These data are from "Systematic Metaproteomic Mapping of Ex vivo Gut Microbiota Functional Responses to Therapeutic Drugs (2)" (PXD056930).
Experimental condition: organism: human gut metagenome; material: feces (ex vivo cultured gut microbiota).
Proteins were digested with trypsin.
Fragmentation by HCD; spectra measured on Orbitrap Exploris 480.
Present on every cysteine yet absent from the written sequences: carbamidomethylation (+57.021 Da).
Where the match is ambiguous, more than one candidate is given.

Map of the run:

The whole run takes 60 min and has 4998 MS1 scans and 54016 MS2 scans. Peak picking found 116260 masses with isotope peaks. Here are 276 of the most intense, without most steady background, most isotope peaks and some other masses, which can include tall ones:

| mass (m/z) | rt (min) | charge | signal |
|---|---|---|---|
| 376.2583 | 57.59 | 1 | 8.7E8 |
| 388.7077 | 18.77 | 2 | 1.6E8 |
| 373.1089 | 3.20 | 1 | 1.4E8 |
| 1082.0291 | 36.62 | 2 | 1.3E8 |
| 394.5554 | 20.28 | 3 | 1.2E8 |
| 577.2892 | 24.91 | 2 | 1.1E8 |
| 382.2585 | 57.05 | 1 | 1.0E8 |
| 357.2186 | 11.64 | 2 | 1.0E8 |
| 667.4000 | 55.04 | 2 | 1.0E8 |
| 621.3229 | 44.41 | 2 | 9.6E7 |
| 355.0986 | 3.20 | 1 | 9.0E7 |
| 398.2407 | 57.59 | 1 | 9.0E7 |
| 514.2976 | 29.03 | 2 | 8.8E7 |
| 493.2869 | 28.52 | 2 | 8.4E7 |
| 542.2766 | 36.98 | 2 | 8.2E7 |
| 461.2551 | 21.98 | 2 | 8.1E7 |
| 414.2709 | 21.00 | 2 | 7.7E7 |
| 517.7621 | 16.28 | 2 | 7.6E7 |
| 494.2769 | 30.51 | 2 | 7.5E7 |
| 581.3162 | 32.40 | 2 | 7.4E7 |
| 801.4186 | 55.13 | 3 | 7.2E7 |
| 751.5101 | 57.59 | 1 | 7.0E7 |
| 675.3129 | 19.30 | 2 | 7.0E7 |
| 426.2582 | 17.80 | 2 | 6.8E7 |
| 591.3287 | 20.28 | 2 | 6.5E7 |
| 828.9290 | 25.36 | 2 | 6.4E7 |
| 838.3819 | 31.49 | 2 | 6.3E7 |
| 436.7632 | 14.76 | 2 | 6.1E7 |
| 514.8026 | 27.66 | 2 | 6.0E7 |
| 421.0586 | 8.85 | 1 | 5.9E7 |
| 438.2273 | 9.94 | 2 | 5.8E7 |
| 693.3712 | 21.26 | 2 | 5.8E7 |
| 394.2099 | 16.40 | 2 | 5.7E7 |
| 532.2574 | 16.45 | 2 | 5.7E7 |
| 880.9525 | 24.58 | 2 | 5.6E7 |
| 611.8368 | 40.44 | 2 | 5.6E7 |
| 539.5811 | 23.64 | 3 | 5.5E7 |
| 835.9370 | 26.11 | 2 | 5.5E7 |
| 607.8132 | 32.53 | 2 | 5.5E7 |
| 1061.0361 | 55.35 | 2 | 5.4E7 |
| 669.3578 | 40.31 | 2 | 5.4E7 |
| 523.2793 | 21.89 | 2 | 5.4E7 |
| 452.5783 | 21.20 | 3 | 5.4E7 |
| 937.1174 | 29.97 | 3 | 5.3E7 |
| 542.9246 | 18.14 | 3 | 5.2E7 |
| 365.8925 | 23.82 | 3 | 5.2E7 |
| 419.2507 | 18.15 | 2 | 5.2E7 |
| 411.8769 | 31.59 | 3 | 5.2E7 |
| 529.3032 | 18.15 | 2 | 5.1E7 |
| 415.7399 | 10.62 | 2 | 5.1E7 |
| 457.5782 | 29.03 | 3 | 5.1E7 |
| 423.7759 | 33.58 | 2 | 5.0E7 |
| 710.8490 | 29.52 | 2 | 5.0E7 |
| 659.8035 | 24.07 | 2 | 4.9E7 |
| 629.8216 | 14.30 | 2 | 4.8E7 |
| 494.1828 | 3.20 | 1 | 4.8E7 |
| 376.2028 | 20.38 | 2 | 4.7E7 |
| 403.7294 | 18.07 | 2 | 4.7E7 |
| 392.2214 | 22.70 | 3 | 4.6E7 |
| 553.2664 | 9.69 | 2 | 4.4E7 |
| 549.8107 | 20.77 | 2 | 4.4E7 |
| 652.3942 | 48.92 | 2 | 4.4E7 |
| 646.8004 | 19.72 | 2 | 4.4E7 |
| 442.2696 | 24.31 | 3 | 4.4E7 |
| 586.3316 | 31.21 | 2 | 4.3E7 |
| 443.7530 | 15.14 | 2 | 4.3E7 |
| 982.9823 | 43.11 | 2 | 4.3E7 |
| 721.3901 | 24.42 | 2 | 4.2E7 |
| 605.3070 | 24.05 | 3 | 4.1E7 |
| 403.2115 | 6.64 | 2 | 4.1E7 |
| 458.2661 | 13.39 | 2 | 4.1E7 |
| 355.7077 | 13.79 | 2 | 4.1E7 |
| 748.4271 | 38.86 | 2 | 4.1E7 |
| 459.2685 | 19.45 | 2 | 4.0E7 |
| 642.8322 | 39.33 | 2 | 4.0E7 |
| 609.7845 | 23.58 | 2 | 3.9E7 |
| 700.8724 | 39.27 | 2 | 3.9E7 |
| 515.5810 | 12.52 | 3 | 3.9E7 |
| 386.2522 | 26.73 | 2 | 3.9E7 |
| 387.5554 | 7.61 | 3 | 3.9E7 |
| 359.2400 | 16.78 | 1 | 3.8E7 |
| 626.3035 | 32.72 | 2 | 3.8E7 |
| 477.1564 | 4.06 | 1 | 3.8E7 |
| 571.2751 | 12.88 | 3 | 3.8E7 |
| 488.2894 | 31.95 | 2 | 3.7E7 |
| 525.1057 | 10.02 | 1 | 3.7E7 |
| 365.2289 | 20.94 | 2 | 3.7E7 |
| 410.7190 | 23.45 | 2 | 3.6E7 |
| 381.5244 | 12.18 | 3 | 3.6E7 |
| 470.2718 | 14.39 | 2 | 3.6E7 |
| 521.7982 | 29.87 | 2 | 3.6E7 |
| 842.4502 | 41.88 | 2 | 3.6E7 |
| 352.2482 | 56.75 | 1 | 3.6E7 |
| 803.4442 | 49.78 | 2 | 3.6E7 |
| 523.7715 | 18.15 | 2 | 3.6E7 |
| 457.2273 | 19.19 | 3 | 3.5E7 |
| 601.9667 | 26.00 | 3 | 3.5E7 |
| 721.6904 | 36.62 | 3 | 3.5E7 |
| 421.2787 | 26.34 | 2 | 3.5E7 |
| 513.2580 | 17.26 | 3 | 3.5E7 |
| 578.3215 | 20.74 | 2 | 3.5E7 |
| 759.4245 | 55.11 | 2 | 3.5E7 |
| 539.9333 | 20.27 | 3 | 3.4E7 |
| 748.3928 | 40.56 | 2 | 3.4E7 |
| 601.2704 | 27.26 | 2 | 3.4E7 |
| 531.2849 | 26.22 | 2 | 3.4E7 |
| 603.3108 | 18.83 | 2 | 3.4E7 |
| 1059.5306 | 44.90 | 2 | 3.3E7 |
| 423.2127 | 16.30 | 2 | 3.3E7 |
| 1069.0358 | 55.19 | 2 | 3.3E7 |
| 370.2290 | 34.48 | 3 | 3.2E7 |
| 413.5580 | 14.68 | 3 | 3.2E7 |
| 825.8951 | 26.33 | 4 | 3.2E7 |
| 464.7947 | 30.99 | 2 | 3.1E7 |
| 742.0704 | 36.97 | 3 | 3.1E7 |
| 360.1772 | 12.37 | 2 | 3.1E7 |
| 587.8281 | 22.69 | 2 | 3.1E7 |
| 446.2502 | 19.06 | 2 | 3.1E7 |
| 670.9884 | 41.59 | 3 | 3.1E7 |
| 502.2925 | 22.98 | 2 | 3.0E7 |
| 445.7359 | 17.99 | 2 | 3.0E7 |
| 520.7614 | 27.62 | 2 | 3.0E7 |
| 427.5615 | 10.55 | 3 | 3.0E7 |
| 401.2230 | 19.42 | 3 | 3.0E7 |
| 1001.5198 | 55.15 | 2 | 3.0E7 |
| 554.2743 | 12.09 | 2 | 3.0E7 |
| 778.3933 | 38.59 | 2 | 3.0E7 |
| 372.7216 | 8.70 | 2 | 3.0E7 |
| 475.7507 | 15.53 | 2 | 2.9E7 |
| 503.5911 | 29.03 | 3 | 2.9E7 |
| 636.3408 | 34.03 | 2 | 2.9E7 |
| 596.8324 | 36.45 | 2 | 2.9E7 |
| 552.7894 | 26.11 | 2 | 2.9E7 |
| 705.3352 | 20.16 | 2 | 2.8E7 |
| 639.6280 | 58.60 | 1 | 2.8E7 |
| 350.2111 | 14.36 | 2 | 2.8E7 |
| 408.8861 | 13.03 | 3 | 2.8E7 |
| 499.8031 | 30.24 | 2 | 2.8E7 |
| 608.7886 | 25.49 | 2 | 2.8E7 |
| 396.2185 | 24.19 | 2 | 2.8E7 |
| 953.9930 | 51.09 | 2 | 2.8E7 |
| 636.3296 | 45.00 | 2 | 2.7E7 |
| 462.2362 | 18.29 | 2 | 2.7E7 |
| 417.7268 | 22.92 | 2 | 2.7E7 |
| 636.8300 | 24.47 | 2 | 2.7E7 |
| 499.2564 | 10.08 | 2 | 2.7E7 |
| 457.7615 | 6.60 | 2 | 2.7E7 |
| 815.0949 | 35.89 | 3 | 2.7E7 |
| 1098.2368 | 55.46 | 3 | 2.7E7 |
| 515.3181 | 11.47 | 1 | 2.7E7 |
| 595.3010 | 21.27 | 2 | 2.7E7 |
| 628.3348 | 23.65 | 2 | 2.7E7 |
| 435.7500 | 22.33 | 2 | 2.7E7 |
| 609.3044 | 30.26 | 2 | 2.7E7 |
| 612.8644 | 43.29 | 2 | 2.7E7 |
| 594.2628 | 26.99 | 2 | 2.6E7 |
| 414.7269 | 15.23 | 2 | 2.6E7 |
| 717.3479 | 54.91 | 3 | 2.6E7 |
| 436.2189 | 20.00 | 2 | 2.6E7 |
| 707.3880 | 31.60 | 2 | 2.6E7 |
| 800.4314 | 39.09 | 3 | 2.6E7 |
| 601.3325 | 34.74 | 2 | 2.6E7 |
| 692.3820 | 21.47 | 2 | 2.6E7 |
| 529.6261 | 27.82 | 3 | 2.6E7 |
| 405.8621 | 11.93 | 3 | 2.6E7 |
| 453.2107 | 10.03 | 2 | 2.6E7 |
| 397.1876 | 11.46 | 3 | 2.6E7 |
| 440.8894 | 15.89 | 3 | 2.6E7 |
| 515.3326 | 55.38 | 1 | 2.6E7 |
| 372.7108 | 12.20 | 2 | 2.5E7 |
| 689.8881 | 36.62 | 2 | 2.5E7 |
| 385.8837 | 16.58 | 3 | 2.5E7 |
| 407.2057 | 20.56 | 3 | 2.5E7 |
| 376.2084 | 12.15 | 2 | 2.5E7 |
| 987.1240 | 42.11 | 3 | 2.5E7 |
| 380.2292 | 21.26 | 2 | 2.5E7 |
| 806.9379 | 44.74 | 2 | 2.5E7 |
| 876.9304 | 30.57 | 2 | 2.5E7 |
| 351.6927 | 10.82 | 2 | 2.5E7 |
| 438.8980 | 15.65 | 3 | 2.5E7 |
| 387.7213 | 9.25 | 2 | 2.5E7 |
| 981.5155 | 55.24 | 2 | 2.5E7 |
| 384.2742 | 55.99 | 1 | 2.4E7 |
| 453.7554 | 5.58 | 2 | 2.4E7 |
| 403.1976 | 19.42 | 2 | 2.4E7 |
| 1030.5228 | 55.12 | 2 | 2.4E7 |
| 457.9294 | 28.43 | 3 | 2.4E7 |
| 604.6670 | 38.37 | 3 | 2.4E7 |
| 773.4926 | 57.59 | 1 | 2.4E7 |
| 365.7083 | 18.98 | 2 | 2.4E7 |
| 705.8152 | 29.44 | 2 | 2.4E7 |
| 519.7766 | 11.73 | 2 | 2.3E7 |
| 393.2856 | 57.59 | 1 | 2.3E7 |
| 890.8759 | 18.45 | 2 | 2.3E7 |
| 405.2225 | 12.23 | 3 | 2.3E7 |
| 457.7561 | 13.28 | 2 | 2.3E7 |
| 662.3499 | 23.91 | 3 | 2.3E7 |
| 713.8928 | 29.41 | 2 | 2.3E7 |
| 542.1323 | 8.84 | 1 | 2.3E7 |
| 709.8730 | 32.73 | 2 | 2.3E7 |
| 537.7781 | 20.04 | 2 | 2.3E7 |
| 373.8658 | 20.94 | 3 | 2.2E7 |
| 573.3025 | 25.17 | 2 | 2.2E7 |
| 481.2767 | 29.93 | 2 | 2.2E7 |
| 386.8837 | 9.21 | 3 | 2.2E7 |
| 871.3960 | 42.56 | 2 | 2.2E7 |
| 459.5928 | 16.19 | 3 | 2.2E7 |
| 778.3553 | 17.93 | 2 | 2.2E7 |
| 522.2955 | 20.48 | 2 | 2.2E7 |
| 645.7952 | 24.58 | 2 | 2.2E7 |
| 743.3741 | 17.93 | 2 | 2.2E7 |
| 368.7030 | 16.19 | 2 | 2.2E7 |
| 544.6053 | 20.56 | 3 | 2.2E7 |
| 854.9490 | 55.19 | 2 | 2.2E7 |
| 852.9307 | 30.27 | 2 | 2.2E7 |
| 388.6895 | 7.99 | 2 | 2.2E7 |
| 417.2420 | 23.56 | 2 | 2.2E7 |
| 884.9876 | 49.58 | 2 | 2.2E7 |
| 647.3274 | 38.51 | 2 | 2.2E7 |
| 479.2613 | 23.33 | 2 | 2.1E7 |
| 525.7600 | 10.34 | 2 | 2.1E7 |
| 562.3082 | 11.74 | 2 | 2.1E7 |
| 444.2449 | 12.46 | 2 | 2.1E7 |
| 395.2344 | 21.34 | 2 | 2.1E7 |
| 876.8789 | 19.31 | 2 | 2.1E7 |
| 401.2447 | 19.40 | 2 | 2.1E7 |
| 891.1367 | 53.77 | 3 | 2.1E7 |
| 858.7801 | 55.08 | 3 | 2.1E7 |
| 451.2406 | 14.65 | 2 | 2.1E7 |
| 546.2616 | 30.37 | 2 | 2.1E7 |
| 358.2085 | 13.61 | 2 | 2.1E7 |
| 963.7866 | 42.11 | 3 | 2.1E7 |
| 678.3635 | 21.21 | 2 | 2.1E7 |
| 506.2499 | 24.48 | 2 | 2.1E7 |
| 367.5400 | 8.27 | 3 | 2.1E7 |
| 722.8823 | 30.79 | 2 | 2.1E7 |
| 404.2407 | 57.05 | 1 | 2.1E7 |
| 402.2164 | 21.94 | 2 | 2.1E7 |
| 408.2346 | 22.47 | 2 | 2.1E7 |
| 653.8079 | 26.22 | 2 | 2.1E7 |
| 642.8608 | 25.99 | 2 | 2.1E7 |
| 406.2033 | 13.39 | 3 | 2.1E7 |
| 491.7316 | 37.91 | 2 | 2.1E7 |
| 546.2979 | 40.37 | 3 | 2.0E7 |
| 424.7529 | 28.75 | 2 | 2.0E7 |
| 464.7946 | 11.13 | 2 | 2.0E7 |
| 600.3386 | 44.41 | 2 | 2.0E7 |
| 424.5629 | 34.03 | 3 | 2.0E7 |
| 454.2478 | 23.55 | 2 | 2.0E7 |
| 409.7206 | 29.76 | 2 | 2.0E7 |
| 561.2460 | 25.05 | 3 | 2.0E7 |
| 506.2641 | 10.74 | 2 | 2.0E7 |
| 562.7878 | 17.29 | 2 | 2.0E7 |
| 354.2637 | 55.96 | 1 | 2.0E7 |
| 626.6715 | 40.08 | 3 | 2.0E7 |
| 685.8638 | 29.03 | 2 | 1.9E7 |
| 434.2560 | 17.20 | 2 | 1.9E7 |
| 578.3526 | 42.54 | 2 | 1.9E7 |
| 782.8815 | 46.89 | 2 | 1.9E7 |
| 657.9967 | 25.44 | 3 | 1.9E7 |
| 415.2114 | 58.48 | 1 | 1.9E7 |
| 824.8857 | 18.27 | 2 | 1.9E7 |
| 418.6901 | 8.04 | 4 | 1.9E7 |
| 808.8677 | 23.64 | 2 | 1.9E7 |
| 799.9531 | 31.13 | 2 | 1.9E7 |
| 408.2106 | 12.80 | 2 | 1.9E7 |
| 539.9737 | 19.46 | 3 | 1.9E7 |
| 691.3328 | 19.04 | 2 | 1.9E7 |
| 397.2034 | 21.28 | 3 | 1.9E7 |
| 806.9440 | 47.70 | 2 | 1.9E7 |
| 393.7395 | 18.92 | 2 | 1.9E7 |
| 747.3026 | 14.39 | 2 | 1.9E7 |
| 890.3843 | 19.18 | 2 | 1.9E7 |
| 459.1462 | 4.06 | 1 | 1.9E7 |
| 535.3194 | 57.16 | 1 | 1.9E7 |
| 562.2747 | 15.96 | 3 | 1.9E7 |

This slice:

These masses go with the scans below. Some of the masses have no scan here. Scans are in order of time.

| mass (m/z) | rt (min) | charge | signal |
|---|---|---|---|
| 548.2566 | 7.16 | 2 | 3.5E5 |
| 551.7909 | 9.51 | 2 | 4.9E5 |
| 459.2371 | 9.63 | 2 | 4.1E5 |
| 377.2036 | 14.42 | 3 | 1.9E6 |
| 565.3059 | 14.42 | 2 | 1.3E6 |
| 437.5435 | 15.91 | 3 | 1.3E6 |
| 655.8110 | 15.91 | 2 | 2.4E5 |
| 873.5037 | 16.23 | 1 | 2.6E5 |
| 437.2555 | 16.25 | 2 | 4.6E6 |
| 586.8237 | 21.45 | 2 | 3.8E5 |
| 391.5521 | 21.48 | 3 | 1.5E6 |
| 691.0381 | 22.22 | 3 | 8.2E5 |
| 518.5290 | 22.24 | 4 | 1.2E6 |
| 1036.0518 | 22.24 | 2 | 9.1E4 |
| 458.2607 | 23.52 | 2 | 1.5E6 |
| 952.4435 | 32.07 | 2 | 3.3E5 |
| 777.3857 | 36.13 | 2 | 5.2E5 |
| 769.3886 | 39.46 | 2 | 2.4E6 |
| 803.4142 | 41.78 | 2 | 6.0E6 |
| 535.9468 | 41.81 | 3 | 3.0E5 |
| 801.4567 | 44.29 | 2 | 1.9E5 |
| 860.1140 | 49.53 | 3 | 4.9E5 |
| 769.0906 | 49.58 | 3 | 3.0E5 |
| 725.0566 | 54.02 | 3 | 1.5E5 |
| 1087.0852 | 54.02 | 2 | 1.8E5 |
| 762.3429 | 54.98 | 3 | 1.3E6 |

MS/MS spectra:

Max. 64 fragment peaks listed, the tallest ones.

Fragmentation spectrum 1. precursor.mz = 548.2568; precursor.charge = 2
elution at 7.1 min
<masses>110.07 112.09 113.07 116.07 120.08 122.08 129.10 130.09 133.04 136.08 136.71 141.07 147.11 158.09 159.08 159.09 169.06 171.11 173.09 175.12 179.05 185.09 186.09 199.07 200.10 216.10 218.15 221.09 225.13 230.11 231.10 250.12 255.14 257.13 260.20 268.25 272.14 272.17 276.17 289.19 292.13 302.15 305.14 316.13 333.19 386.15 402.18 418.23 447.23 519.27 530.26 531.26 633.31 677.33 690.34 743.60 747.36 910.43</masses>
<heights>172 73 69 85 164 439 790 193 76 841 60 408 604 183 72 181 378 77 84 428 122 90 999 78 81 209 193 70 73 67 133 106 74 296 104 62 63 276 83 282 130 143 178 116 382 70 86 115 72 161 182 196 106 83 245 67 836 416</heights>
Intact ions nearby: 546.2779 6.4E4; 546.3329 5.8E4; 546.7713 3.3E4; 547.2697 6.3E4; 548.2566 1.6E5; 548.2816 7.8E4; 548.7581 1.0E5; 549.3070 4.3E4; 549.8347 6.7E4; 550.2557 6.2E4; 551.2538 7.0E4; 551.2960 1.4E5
Best hit: ANYGGNTEAAK
Estimated confidence: near certain
Annotation: 147.11 y1 +K, 218.15 y2 +A, 289.19 y3 +A, 418.23 y4 +E, 519.27 y5 +T, 633.31 y6 +N, 690.34 y7 +G, 747.36 y8 +G, 910.43 y9 +Y, 186.09 b2 +AN, 129.10 y1-H2O, 130.09 y1-NH3, 169.06 b2-NH3, 158.09 a2, 216.10 int NT, 221.09 int YG, 231.10 int TE, 136.08 Y immonium

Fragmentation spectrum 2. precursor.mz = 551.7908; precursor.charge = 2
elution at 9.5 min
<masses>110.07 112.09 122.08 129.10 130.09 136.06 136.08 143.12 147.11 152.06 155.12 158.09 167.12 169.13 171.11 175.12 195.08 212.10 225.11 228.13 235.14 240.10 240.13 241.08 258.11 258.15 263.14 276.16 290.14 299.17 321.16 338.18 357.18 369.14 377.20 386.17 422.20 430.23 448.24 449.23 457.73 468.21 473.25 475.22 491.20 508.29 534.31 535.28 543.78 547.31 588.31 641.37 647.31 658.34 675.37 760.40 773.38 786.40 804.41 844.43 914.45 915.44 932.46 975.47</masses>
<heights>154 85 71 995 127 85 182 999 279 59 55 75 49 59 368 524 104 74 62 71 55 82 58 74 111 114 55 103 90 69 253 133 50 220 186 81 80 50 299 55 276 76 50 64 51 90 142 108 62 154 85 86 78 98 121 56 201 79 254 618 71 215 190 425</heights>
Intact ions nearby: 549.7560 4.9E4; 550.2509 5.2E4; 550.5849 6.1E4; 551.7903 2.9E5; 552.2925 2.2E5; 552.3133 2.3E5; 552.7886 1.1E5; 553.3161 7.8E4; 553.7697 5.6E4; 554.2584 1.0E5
Best hit: AVQEQVATEK
Estimated confidence: near certain
Annotation: 147.11 y1 +K, 276.16 y2 +E, 377.20 y3 +T, 448.24 y4 +A, 547.31 y5 +V, 675.37 y6 +Q, 804.41 y7 +E, 932.46 y8 +Q, 171.11 b2 +AV, 299.17 b3 +Q, 129.10 y1-H2O, 130.09 y1-NH3, 258.15 y2-H2O, 430.23 y4-H2O, 658.34 y6-NH3, 786.40 y7-H2O, 914.45 y8-H2O, 915.44 y8-NH3, 457.73 y8-H2O++, 143.12 a2, 228.13 int VQ, 240.10 int QE-H2O, 258.11 int QE, 357.18 int VQE, 386.17 int QEQ

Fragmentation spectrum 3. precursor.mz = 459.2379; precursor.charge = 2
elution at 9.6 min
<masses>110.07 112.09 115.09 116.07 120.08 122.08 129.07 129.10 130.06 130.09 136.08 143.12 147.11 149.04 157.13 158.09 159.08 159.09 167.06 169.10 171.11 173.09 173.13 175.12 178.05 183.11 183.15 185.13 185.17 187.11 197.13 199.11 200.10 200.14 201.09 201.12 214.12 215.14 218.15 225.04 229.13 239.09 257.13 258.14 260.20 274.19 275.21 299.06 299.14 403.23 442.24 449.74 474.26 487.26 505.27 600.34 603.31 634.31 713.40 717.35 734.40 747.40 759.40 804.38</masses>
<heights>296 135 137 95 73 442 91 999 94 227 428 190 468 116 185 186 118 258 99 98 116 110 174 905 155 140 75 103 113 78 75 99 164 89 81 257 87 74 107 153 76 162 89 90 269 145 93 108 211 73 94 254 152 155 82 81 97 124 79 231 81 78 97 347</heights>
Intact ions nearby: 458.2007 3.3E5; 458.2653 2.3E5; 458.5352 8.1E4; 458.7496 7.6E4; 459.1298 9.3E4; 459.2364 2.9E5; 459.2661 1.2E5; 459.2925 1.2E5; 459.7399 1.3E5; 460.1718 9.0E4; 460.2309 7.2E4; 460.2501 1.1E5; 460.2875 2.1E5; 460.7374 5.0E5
Best hit: LSNEAEVR
Estimated confidence: near certain
Annotation: 175.12 y1 +R, 274.19 y2 +V, 403.23 y3 +E, 474.26 y4 +A, 603.31 y5 +E, 717.35 y6 +N, 804.38 y7 +S, 201.12 b2 +LS, 158.09 y1-NH3, 229.13 y4-NH3++, 183.11 b2-H2O, 173.13 a2, 112.09 R-NH3 immonium

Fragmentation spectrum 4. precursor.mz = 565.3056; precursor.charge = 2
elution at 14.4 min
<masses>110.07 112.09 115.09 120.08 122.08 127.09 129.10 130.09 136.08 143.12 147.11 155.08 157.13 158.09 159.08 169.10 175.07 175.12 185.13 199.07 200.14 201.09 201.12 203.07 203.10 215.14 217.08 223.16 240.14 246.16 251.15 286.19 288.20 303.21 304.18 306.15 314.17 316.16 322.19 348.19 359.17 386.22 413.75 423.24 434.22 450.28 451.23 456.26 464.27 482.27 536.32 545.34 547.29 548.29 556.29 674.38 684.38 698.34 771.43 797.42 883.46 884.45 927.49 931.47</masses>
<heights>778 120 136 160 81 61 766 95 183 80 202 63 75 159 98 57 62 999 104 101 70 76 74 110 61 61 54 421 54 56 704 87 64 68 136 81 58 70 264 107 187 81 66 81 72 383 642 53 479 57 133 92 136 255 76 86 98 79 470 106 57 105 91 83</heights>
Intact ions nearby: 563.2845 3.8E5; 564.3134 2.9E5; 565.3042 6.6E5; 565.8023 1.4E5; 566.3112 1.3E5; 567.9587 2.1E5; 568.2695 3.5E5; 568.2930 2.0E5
Best hit: SDRPELVSAR
Estimated confidence: very likely
Annotation: 175.12 y1 +R, 246.16 y2 +A, 545.34 y5 +LVS, 674.38 y6 +E, 771.43 y7 +P, 386.22 y7++, 464.27 y8++ +R, 203.07 b2 +SD, 359.17 b3 +R, 698.34 b6 +PEL, 797.42 b7 +V, 884.45 b8 +S, 158.09 y1-NH3, 316.16 y3-NH3, 434.22 b8-NH3++, 175.07 a2, 556.29 prec-H2O++, 112.09 R-NH3 immonium

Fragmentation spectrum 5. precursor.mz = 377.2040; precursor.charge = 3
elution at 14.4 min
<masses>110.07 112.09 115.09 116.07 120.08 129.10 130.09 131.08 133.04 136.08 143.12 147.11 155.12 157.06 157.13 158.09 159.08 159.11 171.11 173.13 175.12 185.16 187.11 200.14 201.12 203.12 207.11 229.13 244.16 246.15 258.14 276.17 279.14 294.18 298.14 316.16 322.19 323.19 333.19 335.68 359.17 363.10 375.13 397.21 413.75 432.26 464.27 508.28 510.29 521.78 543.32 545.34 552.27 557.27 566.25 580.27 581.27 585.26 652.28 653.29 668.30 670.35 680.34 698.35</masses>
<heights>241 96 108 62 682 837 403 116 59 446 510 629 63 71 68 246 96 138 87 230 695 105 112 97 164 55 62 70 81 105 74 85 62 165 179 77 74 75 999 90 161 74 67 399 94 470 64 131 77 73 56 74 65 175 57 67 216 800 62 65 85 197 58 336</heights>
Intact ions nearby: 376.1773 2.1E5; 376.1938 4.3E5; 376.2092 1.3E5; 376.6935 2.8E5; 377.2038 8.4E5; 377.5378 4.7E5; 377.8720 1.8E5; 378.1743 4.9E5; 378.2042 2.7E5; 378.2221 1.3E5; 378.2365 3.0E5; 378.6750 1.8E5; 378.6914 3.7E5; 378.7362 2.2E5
Same neutral mass as scan 4, at another charge and at about the same time. The peaks in common include that scan's b3, b6, y1, y2, y5 and y8++.
Best hit: SDRPELVSAR
Estimated confidence: near certain
Annotation: 175.12 y1 +R, 246.15 y2 +A, 333.19 y3 +S, 432.26 y4 +V, 545.34 y5 +L, 464.27 y8++ +RPE, 521.78 y9++ +D, 359.17 b3 +SDR, 585.26 b5 +PE, 698.35 b6 +L, 158.09 y1-NH3, 229.13 y2-NH3, 316.16 y3-NH3, 680.34 b6-H2O, 557.27 a5, 670.35 a6, 258.14 int VSA, 112.09 R-NH3 immonium

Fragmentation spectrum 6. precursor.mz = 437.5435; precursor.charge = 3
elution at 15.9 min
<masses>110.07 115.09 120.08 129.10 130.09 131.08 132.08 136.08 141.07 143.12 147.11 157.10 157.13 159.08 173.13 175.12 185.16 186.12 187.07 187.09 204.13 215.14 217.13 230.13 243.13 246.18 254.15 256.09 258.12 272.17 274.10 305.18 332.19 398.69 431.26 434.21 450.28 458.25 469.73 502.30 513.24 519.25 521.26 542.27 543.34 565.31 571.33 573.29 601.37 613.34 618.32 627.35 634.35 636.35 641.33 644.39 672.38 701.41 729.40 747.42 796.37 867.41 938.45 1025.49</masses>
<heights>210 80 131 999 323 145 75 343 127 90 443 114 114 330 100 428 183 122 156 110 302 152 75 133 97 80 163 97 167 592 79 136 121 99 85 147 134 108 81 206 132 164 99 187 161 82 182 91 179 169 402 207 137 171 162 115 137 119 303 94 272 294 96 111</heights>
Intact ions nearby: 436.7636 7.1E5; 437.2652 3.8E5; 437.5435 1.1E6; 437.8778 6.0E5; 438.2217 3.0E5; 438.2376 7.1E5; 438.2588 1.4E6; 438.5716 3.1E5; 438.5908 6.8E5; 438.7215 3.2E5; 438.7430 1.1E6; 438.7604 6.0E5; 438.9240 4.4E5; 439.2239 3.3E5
Best hit: VGESAACADKFR
Estimated confidence: near certain
Annotation: 175.12 y1 +R, 450.28 y3 +KF, 565.31 y4 +D, 636.35 y5 +A, 796.37 y6 +C, 398.69 y6++, 867.41 y7 +A, 434.21 y7++, 938.45 y8 +A, 469.73 y8++, 1025.49 y9 +S, 513.24 y9++, 157.10 b2 +VG, 217.13 y3-NH3++, 129.10 a2, 256.09 int GES-H2O, 274.10 int GES, 120.08 F immonium

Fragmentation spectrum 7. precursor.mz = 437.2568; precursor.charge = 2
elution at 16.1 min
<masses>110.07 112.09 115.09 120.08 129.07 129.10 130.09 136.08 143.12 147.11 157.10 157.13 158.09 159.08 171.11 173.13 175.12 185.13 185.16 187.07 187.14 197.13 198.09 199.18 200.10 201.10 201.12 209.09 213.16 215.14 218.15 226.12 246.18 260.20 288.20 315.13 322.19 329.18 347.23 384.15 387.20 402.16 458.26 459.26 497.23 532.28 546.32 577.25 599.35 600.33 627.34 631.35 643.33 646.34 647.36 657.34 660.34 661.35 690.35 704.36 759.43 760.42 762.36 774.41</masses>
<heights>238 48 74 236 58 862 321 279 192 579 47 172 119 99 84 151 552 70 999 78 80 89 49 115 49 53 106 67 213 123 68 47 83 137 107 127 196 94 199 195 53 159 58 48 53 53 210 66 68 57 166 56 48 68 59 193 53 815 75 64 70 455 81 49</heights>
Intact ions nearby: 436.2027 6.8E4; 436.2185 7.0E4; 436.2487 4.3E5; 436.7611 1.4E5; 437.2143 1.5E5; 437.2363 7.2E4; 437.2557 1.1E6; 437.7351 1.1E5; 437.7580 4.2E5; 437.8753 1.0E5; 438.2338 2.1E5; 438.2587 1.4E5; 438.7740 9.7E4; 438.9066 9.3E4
Best hit: IVDAQSLK
Estimated confidence: near certain
Annotation: 147.11 y1 +K, 260.20 y2 +L, 347.23 y3 +S, 546.32 y5 +AQ, 661.35 y6 +D, 760.42 y7 +V, 213.16 b2 +IV, 129.10 y1-H2O, 130.09 y1-NH3, 458.26 y4-NH3, 185.16 a2, 315.13 int DAQ, 402.16 int DAQS

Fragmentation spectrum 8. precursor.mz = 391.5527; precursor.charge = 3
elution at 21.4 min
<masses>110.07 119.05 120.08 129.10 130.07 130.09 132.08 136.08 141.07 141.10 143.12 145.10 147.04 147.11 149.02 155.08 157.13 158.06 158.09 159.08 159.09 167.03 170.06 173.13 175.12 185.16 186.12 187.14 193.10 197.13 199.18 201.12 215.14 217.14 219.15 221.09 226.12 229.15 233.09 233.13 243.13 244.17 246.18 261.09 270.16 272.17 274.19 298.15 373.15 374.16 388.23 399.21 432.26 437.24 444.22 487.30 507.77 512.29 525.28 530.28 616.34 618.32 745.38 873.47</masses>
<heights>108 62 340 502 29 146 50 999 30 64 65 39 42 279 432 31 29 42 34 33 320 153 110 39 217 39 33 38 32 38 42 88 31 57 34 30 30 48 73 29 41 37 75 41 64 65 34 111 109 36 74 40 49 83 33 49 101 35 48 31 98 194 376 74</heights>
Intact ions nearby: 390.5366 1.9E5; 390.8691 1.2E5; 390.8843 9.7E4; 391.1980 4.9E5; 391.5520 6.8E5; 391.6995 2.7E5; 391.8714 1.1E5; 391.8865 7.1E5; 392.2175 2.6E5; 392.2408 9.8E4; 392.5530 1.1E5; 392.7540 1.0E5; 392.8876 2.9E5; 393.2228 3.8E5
Best hit: IWKEEVNVR
Estimated confidence: near certain
Annotation: 175.12 y1 +R, 274.19 y2 +V, 388.23 y3 +N, 487.30 y4 +V, 616.34 y5 +E, 745.38 y6 +E, 873.47 y7 +K, 437.24 y7++, 530.28 y8++ +W, 158.09 y1-NH3, 272.17 a2, 444.22 int WKE, 159.09 W immonium

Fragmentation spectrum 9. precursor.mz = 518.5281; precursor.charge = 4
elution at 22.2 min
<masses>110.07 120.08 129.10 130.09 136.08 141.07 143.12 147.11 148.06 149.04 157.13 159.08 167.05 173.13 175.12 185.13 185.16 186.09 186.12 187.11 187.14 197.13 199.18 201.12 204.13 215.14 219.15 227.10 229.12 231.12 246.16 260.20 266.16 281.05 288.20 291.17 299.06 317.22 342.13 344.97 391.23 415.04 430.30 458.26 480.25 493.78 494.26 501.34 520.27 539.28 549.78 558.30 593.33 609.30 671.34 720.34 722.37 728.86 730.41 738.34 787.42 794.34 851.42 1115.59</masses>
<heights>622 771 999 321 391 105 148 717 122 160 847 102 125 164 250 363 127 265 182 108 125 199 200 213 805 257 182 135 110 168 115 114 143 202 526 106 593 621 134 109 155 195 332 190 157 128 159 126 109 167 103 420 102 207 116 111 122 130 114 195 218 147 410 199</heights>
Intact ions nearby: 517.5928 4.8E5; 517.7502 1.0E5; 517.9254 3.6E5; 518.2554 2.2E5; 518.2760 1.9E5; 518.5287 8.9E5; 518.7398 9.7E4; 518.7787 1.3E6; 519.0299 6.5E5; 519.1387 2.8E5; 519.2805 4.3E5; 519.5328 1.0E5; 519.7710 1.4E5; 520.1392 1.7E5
Best hit: KHIQSLAHAEPEDNALLGK
Estimated confidence: near certain
Annotation: 147.11 y1 +K, 204.13 y2 +G, 317.22 y3 +L, 430.30 y4 +L, 501.34 y5 +A, 730.41 y7 +DN, 266.16 b2 +KH, 458.26 b8++, 493.78 b9++ +A, 1115.59 b10 +E, 558.30 b10++, 671.34 b12++ +PE, 728.86 b13++ +D, 129.10 y1-H2O, 130.09 y1-NH3, 186.12 y2-H2O, 187.11 y2-NH3, 549.78 b10-NH3++, 720.34 b13-NH3++, 342.13 int PED, 110.07 H immonium

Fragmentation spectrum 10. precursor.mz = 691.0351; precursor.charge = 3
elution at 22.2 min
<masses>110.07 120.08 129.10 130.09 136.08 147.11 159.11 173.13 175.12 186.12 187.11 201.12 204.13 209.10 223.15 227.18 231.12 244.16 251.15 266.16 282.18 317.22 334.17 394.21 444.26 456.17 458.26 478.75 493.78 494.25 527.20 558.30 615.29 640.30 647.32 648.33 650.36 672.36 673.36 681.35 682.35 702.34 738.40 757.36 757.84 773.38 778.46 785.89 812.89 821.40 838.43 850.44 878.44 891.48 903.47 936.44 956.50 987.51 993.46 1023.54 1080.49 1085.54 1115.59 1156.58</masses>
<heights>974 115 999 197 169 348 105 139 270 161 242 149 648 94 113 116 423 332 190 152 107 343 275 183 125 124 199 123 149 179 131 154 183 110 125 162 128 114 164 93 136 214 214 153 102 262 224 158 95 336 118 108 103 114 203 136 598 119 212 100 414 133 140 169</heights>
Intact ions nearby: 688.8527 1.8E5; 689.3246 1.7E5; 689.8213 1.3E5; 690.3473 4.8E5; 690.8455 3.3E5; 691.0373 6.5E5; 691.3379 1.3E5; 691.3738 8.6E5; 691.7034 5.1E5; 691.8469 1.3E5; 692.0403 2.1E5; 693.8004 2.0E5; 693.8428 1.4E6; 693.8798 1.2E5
The same neutral mass as scan 9, at another charge and at about the same time. Recurring here: scan 9's b2, b8++, b9++, b10, b10++, y1, y2 and y3.
Best hit: KHIQSLAHAEPEDNALLGK
Estimated confidence: near certain
Annotation: 147.11 y1 +K, 204.13 y2 +G, 317.22 y3 +L, 159.11 y3++, 956.50 y9, 478.75 y9++, 1085.54 y10 +E, 1156.58 y11 +A, 647.32 y12++ +H, 903.47 y17++, 648.33 y18+++ +H, 266.16 b2 +KH, 778.46 b7, 458.26 b8++ +H, 493.78 b9++ +A, 1115.59 b10 +E, 558.30 b10++, 785.89 b14++, 821.40 b15++ +A, 129.10 y1-H2O, 130.09 y1-NH3, 186.12 y2-H2O, 187.11 y2-NH3, 812.89 b15-NH3++, 173.13 int SL-CO, 201.12 int SL, 209.10 int AH, 223.15 int HI-CO, 227.18 int LL, 251.15 int HI, 456.17 int PEDN, 640.30 int PEDNAL, 110.07 H immonium

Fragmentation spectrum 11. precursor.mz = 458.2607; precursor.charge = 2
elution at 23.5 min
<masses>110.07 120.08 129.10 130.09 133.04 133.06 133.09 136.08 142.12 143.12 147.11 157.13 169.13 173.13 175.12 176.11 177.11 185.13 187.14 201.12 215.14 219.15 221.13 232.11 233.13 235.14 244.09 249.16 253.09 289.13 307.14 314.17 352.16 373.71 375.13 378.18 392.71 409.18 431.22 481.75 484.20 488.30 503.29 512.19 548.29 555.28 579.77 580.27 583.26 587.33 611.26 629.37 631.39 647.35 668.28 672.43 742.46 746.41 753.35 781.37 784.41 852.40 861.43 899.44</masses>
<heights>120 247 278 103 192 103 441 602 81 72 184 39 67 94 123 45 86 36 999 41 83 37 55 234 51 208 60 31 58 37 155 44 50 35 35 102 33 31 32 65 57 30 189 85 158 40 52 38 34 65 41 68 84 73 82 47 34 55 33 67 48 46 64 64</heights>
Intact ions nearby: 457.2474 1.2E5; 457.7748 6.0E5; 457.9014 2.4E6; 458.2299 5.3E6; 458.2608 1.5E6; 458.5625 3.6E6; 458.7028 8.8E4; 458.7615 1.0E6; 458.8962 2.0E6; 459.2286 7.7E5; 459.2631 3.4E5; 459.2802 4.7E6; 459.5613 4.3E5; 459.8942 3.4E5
Best hit: unknown
A peptide near this m/z would explain some peaks: TICVDHVGIACK (3+), giving 147.11 y1, 215.14 b2, 307.14 y2, 378.18 y3, 548.29 y5, 647.35 y6, 784.41 y7, 899.44 y8

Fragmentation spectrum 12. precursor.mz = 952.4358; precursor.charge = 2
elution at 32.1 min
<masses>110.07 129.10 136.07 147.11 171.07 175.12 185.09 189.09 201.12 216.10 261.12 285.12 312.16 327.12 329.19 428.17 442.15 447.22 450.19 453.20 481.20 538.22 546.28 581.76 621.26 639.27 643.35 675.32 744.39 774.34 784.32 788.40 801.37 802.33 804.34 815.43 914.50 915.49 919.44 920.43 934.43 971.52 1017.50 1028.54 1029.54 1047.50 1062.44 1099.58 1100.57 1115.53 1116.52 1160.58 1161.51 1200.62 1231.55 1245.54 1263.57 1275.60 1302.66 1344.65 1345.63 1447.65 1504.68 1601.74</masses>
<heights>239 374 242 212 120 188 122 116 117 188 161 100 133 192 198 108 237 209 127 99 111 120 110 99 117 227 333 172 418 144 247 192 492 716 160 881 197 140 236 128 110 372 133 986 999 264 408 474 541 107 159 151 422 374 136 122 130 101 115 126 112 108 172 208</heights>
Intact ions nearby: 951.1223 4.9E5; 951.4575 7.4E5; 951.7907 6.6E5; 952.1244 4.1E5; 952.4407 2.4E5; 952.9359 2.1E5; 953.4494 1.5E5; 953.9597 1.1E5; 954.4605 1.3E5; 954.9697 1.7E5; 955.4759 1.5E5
Best hit: TSNPGGDDIQMLEVNGEK
Estimated confidence: near certain
Annotation: 147.11 y1 +K, 447.22 y4 +NGE, 546.28 y5 +V, 675.32 y6 +E, 788.40 y7 +L, 919.44 y8 +M, 1047.50 y9 +Q, 1160.58 y10 +I, 1275.60 y11 +D, 1447.65 y13 +GD, 1504.68 y14 +G, 1601.74 y15 +P, 801.37 y15++, 189.09 b2 +TS, 129.10 y1-H2O, 171.07 b2-H2O, 285.12 b3-H2O

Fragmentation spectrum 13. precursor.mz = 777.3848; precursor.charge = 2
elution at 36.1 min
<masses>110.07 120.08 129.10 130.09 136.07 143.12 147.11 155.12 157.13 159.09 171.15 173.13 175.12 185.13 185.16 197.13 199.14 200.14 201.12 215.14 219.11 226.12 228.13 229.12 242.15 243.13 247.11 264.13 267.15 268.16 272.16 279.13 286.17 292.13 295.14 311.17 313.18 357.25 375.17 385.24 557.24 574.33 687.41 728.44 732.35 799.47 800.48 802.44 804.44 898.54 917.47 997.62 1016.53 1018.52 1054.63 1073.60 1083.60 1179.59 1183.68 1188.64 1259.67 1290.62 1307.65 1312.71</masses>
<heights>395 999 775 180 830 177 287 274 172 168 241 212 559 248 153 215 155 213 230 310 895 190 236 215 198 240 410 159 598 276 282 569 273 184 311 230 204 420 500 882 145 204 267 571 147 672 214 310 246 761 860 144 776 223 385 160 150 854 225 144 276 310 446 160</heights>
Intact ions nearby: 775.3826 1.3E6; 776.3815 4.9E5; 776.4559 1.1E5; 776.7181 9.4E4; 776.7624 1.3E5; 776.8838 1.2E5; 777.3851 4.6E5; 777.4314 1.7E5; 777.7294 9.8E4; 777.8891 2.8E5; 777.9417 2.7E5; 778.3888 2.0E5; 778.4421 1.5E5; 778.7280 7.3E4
Best hit: M(+15.99)VQYVDDLTANIR
Estimated confidence: near certain
Annotation: 175.12 y1 +R, 574.33 y5, 687.41 y6 +L, 802.44 y7 +D, 917.47 y8 +D, 1016.53 y9 +V, 1179.59 y10 +Y, 1307.65 y11 +Q, 247.11 b2 +M(+15.99)V, 375.17 b3 +Q, 1290.62 y11-NH3, 311.17 b3-CH4SO, 219.11 a2, 268.16 int LTA-H2O, 286.17 int LTA, 136.07 Y immonium
Looks chimeric with: AAVEEGVVAGGGVALVR (2+), giving 242.15 b3, 728.44 y8, 799.47 y9, 898.54 y10, 1054.63 y12, 1183.68 y13, 1312.71 y14

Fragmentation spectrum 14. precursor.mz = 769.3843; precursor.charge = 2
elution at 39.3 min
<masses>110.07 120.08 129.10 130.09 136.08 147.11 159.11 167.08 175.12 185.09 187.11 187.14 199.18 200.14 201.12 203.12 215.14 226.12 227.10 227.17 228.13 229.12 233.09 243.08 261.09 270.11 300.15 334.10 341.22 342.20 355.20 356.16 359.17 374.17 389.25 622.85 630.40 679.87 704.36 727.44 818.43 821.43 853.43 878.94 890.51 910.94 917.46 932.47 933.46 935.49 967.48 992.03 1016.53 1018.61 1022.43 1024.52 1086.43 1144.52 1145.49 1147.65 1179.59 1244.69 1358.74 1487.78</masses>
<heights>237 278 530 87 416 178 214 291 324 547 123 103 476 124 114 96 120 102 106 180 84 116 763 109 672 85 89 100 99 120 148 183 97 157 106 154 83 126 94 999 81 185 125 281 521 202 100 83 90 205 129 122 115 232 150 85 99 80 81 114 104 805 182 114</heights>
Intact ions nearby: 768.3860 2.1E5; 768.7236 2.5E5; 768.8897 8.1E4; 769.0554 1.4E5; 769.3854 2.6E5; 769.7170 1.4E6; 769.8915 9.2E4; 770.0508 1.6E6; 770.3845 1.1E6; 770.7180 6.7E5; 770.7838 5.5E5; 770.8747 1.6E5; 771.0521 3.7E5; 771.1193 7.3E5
Against scan 13, the neutral mass is about 16.00 Da lighter. Shared peaks include that scan's y1, y8, y9 and y10. Moved by the same mass: that scan's b3 to 359.17.
Best hit: MVQYVDDLTANIR
Estimated confidence: very likely
Annotation: 175.12 y1 +R, 917.46 y8, 1016.53 y9 +V, 1179.59 y10 +Y, 359.17 b3 +MVQ, 203.12 a2, 136.08 Y immonium
Looks chimeric with: EMLLDAM(+15.99)ENPEKYPQLTIR (3+), giving 261.09 b2, 374.17 b3, 389.25 y3, 727.44 y6, 890.51 y7, 1147.65 y9, 1244.69 y10, 1358.74 y11, 1487.78 y12

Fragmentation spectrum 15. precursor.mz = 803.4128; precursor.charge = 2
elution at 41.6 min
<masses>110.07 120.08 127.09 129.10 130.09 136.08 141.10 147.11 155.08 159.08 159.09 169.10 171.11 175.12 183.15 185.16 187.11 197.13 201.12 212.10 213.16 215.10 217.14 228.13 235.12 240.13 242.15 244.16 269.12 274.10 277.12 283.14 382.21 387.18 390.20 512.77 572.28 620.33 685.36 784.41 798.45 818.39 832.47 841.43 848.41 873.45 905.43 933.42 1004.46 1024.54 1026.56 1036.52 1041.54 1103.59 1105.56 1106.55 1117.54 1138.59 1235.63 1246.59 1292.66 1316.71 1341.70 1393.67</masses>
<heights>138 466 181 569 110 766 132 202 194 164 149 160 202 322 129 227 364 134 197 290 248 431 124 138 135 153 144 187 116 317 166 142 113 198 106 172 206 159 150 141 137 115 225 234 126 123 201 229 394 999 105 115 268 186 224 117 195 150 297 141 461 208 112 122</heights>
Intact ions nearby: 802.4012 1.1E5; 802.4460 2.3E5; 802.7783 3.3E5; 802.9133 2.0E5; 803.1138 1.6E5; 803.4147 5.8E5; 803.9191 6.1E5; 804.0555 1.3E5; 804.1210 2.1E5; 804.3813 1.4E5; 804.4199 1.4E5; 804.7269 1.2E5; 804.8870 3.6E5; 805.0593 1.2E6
Best hit: DVVGPNPELIYAYR
Estimated confidence: near certain
Annotation: 175.12 y1 +R, 572.28 y4 +YAY, 685.36 y5 +I, 798.45 y6 +L, 1024.54 y8 +PE, 512.77 y8++, 1138.59 y9 +N, 1235.63 y10 +P, 1292.66 y11 +G, 215.10 b2 +DV, 187.11 a2, 269.12 int GPN, 136.08 Y immonium

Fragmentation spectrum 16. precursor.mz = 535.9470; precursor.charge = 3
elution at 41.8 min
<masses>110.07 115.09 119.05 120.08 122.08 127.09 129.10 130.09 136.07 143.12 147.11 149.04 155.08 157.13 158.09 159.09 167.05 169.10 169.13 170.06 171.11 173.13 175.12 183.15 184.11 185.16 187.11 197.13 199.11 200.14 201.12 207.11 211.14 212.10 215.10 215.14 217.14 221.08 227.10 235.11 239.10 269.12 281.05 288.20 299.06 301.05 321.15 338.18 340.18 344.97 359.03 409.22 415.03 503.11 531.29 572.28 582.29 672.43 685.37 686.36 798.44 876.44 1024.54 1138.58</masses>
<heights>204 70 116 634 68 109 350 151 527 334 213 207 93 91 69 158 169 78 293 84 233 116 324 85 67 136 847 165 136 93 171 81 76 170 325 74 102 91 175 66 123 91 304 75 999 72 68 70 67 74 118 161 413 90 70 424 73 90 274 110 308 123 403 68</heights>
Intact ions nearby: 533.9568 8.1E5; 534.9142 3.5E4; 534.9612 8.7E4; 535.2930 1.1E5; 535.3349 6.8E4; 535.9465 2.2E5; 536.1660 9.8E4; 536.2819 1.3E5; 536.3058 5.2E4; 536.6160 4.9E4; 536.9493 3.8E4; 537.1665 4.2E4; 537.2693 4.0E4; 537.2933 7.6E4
The same neutral mass as scan 15, in a different charge state and at about the same time. The peaks in common include scan 15's b2, y1, y4, y5, y6, y8 and y9.
Best hit: DVVGPNPELIYAYR
Estimated confidence: near certain
Annotation: 175.12 y1 +R, 338.18 y2 +Y, 409.22 y3 +A, 572.28 y4 +Y, 685.37 y5 +I, 798.44 y6 +L, 1024.54 y8 +PE, 1138.58 y9 +N, 215.10 b2 +DV, 582.29 b6, 158.09 y1-NH3, 321.15 y2-NH3, 187.11 a2, 269.12 int GPN, 340.18 int PEL, 136.07 Y immonium

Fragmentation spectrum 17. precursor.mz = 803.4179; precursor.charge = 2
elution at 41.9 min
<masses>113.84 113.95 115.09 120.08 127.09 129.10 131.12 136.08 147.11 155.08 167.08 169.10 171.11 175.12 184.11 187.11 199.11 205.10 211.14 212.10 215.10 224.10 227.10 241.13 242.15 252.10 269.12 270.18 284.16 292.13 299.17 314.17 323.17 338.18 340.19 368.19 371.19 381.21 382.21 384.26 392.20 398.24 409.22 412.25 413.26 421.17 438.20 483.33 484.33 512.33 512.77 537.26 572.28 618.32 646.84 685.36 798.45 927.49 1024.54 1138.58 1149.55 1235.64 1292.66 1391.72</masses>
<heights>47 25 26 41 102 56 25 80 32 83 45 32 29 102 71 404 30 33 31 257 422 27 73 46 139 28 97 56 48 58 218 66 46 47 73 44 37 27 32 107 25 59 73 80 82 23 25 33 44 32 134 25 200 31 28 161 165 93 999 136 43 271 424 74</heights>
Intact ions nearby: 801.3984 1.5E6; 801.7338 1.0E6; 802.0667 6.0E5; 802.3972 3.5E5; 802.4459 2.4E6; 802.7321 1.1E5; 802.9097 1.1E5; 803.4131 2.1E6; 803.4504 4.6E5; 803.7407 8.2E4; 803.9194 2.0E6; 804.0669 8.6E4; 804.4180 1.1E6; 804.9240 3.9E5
The same neutral mass as scan 16, in a different charge state and at about the same time. Recurring here: that scan's y1, y2, y3, y4, y5, y6, y8 and y9.
Best hit: DVVGPNPELIYAYR
Estimated confidence: near certain
Annotation: 175.12 y1 +R, 338.18 y2 +Y, 409.22 y3 +A, 572.28 y4 +Y, 685.36 y5 +I, 798.45 y6 +L, 927.49 y7 +E, 1024.54 y8 +P, 512.77 y8++, 1138.58 y9 +N, 1235.64 y10 +P, 618.32 y10++, 1292.66 y11 +G, 646.84 y11++, 1391.72 y12 +V, 215.10 b2 +DV, 314.17 b3 +V, 371.19 b4 +G, 392.20 y3-NH3, 187.11 a2, 127.09 int GP-CO, 155.08 int GP, 184.11 int PN-CO, 199.11 int PE-CO, 212.10 int PN, 227.10 int PE, 269.12 int GPN, 340.19 int PEL, 368.19 int VGPN, 438.20 int PNPE, 136.08 Y immonium

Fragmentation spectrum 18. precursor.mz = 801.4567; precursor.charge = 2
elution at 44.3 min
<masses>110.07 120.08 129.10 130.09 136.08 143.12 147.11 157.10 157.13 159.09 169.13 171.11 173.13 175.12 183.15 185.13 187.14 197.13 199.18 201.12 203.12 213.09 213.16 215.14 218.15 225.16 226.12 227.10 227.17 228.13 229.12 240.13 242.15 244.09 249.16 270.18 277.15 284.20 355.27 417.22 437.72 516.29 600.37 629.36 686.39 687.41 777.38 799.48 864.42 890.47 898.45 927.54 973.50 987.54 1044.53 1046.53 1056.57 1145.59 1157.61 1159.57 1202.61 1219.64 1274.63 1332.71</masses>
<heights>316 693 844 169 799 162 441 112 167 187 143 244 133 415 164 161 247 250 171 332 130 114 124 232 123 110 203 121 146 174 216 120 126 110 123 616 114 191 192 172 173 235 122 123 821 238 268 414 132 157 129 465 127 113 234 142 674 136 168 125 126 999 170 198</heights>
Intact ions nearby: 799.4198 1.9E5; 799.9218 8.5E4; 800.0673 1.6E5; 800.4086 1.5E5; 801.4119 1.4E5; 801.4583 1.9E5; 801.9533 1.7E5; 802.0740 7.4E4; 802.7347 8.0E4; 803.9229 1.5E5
Best hit: VGLLYEQLGIVQNR
Estimated confidence: near certain
Annotation: 175.12 y1 +R, 417.22 y3 +QN, 686.39 y6 +GIV, 799.48 y7 +L, 927.54 y8 +Q, 1056.57 y9 +E, 1219.64 y10 +Y, 1332.71 y11 +L, 157.10 b2 +VG, 270.18 b3 +L, 1202.61 y10-NH3, 129.10 a2, 143.12 int GL-CO, 171.11 int GL, 199.18 int LL-CO, 213.16 int IV, 227.17 int LL, 228.13 int VQ, 242.15 int QL, 249.16 int LY-CO, 277.15 int LY, 284.20 int GLL, 136.08 Y immonium

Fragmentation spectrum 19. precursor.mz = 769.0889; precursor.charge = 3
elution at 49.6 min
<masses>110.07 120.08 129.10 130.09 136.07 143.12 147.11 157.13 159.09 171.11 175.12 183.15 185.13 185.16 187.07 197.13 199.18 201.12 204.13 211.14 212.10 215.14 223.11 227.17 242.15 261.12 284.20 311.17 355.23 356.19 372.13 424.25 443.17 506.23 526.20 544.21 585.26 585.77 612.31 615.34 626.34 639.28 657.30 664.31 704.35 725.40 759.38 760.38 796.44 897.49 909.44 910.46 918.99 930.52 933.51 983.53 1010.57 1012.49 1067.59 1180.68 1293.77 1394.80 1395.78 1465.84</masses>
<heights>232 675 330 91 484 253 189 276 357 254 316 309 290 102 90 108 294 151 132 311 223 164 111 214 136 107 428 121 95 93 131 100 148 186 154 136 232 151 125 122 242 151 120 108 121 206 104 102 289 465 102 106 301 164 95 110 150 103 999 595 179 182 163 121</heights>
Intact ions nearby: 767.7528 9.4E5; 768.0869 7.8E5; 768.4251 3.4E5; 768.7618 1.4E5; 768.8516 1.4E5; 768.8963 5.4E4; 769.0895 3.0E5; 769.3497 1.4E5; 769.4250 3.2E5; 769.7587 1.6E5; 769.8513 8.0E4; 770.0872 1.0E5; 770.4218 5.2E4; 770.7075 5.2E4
Best hit: GLIANPNCATIIGLTAVNSLHR
Estimated confidence: near certain
Annotation: 175.12 y1 +R, 626.34 y5, 725.40 y6 +V, 796.44 y7 +A, 897.49 y8 +T, 1010.57 y9 +L, 1067.59 y10 +G, 1180.68 y11 +I, 1293.77 y12 +I, 1394.80 y13 +T, 1465.84 y14 +A, 918.99 y17++ +PNC, 171.11 b2 +GL, 284.20 b3 +I, 355.23 b4 +A, 1012.49 b10, 910.46 y17-NH3++, 143.12 a2, 157.13 int IA-CO, 185.13 int IA, 197.13 int TI-H2O, 199.18 int LI-CO, 201.12 int SL, 212.10 int NP, 215.14 int TI, 227.17 int LI, 372.13 int PNC, 443.17 int PNCA, 110.07 H immonium

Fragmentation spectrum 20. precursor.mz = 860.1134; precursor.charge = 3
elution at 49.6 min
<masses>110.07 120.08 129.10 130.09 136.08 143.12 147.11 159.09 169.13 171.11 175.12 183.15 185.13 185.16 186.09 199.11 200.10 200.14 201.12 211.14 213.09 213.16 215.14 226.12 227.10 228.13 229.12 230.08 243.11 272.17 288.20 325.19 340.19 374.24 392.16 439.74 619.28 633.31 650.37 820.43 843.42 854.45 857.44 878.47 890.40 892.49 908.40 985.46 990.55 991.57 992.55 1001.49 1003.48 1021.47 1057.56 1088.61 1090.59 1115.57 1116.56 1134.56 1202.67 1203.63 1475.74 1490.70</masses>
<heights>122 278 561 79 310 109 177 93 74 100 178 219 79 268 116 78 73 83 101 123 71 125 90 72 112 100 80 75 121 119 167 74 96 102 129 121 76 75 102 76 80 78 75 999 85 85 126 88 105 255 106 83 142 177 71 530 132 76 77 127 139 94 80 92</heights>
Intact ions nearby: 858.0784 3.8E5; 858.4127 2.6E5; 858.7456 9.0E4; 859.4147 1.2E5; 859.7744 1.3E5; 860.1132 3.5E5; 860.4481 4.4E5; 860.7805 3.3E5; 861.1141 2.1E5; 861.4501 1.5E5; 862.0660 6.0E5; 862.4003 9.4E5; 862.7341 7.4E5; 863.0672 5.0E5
Best hit: DDKPYTSTILGGQNPLPMYIAGVK
Estimated confidence: very likely
Annotation: 147.11 y1 +K, 374.24 y4 +AGV, 878.47 y8, 439.74 y8++, 991.57 y9 +L, 1088.61 y10 +P, 1202.67 y11 +N, 619.28 b5, 908.40 b8 +TST, 1021.47 b9 +I, 1134.56 b10 +L, 1490.70 b14, 129.10 y1-H2O, 130.09 y1-NH3, 890.40 b8-H2O, 1003.48 b9-H2O, 1116.56 b10-H2O, 854.45 prec-NH3+++, 143.12 int LG-CO, 171.11 int LG, 183.15 int PL-CO, 185.13 int IA, 186.09 int GQ, 211.14 int PL, 215.14 int TI, 228.13 int LGG, 243.11 int QN, 325.19 int NPL, 392.16 int PMY, 136.08 Y immonium

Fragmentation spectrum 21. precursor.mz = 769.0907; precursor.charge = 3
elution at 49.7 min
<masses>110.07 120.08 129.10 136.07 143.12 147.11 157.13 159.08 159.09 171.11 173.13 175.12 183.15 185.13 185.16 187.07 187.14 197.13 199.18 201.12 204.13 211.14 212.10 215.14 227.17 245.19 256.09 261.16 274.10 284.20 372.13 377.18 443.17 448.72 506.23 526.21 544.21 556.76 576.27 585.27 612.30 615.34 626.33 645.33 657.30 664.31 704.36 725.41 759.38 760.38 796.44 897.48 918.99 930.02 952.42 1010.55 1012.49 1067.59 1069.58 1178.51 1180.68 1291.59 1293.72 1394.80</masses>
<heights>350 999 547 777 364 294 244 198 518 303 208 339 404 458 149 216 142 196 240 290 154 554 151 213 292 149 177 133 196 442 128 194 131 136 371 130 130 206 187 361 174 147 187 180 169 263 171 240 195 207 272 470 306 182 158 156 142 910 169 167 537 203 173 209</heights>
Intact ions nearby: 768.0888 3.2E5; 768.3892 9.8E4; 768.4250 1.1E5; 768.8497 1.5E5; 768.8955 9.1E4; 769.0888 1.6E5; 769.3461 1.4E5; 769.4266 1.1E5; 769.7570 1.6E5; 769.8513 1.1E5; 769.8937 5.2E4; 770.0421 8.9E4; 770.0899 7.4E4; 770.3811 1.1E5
Same precursor as scan 19 and at about the same time. Shared peaks include scan 19's y1, y5, y7, y8, y10, y11, y13 and y17++.
Best hit: GLIANPNCATIIGLTAVNSLHR
Estimated confidence: near certain
Annotation: 175.12 y1 +R, 626.33 y5, 796.44 y7 +AV, 897.48 y8 +T, 1067.59 y10 +GL, 1180.68 y11 +I, 1394.80 y13 +TI, 918.99 y17++, 171.11 b2 +GL, 284.20 b3 +I, 1012.49 b10, 143.12 a2, 372.13 int PNC, 443.17 int PNCA, 544.21 int PNCAT, 657.30 int PNCATI, 110.07 H immonium

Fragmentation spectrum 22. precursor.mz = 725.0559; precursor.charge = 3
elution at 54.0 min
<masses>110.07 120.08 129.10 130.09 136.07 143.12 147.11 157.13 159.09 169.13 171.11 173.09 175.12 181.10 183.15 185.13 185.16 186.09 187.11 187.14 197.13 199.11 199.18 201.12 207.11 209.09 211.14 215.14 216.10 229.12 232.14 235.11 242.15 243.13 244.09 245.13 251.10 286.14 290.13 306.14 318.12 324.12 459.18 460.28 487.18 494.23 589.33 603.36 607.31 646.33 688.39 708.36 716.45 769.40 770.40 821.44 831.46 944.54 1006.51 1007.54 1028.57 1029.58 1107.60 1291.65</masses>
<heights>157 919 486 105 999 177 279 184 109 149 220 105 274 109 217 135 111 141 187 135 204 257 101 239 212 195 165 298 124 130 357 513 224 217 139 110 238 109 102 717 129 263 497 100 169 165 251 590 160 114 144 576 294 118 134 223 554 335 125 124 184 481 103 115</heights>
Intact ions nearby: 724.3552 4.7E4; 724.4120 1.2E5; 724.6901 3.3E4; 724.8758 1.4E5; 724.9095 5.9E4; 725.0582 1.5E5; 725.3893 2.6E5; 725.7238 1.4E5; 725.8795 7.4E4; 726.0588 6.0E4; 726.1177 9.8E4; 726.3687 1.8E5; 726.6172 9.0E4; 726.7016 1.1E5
Best hit: ELLQLGDLPTSGQITLFDGR
Estimated confidence: near certain
Annotation: 175.12 y1 +R, 232.14 y2 +G, 494.23 y4 +FD, 607.31 y5 +L, 708.36 y6 +T, 821.44 y7 +I, 1006.51 y9 +GQ, 1291.65 y12 +PTS, 646.33 y12++, 243.13 b2 +EL, 769.40 b7, 215.14 a2, 286.14 int LGD, 120.08 F immonium

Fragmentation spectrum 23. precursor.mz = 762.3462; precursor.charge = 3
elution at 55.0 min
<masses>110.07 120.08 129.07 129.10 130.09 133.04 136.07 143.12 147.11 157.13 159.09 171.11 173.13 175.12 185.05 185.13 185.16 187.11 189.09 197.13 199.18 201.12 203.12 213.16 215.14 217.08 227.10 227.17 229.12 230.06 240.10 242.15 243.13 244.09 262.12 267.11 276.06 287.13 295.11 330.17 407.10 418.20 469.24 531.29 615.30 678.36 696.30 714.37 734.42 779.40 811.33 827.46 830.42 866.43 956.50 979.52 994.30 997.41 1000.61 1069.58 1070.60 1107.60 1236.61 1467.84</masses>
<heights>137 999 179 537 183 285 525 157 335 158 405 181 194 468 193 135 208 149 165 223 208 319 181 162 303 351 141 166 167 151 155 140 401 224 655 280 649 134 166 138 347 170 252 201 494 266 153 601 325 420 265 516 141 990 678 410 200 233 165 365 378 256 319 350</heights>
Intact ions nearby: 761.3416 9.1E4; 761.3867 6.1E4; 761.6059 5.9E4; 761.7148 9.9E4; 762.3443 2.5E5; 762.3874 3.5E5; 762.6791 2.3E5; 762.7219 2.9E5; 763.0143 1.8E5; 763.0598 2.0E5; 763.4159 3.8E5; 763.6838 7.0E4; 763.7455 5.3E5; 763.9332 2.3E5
Best hit: SEIVDTMVNDALWDACGFNK
Estimated confidence: toss-up
Lower-ranked matches: SELVDTMVNDALWDACGFNK [toss-up]
Annotation for the first candidate: 147.11 y1 +K, 696.30 y6, 811.33 y7 +D, 997.41 y8 +W, 217.08 b2 +SE, 330.17 b3 +I, 129.10 y1-H2O, 130.09 y1-NH3, 189.09 a2, 120.08 F immonium, 133.04 C(cam) immonium, 159.09 W immonium

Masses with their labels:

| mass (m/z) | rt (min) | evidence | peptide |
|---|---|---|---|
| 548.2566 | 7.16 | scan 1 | ANYGGNTEAAK |
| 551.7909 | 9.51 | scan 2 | AVQEQVATEK |
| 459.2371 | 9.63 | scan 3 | LSNEAEVR |
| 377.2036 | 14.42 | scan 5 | SDRPELVSAR |
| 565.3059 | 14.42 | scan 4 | SDRPELVSAR |
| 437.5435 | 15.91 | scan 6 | VGESAACADKFR |
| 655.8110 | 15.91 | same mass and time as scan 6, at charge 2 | VGESAACADKFR |
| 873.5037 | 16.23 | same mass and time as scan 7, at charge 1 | IVDAQSLK |
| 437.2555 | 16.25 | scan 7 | IVDAQSLK |
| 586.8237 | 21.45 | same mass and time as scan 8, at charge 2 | IWKEEVNVR |
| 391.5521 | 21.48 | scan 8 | IWKEEVNVR |
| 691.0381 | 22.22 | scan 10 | KHIQSLAHAEPEDNALLGK |
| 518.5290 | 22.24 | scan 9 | KHIQSLAHAEPEDNALLGK |
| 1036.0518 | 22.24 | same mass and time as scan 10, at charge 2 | KHIQSLAHAEPEDNALLGK |
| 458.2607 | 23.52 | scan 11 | unlabelled |
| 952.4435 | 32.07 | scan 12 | TSNPGGDDIQMLEVNGEK |
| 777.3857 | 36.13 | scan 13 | M(+15.99)VQYVDDLTANIR |
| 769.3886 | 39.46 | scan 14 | MVQYVDDLTANIR |
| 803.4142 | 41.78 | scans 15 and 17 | DVVGPNPELIYAYR |
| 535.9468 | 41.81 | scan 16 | DVVGPNPELIYAYR |
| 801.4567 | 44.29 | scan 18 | VGLLYEQLGIVQNR |
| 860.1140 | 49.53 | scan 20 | DDKPYTSTILGGQNPLPMYIAGVK |
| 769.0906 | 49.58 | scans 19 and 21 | GLIANPNCATIIGLTAVNSLHR |
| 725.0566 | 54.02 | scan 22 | ELLQLGDLPTSGQITLFDGR |
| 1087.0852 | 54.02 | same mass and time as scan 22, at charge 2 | ELLQLGDLPTSGQITLFDGR |
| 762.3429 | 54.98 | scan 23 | SEIVDTMVNDALWDACGFNK (I or L uncertain) |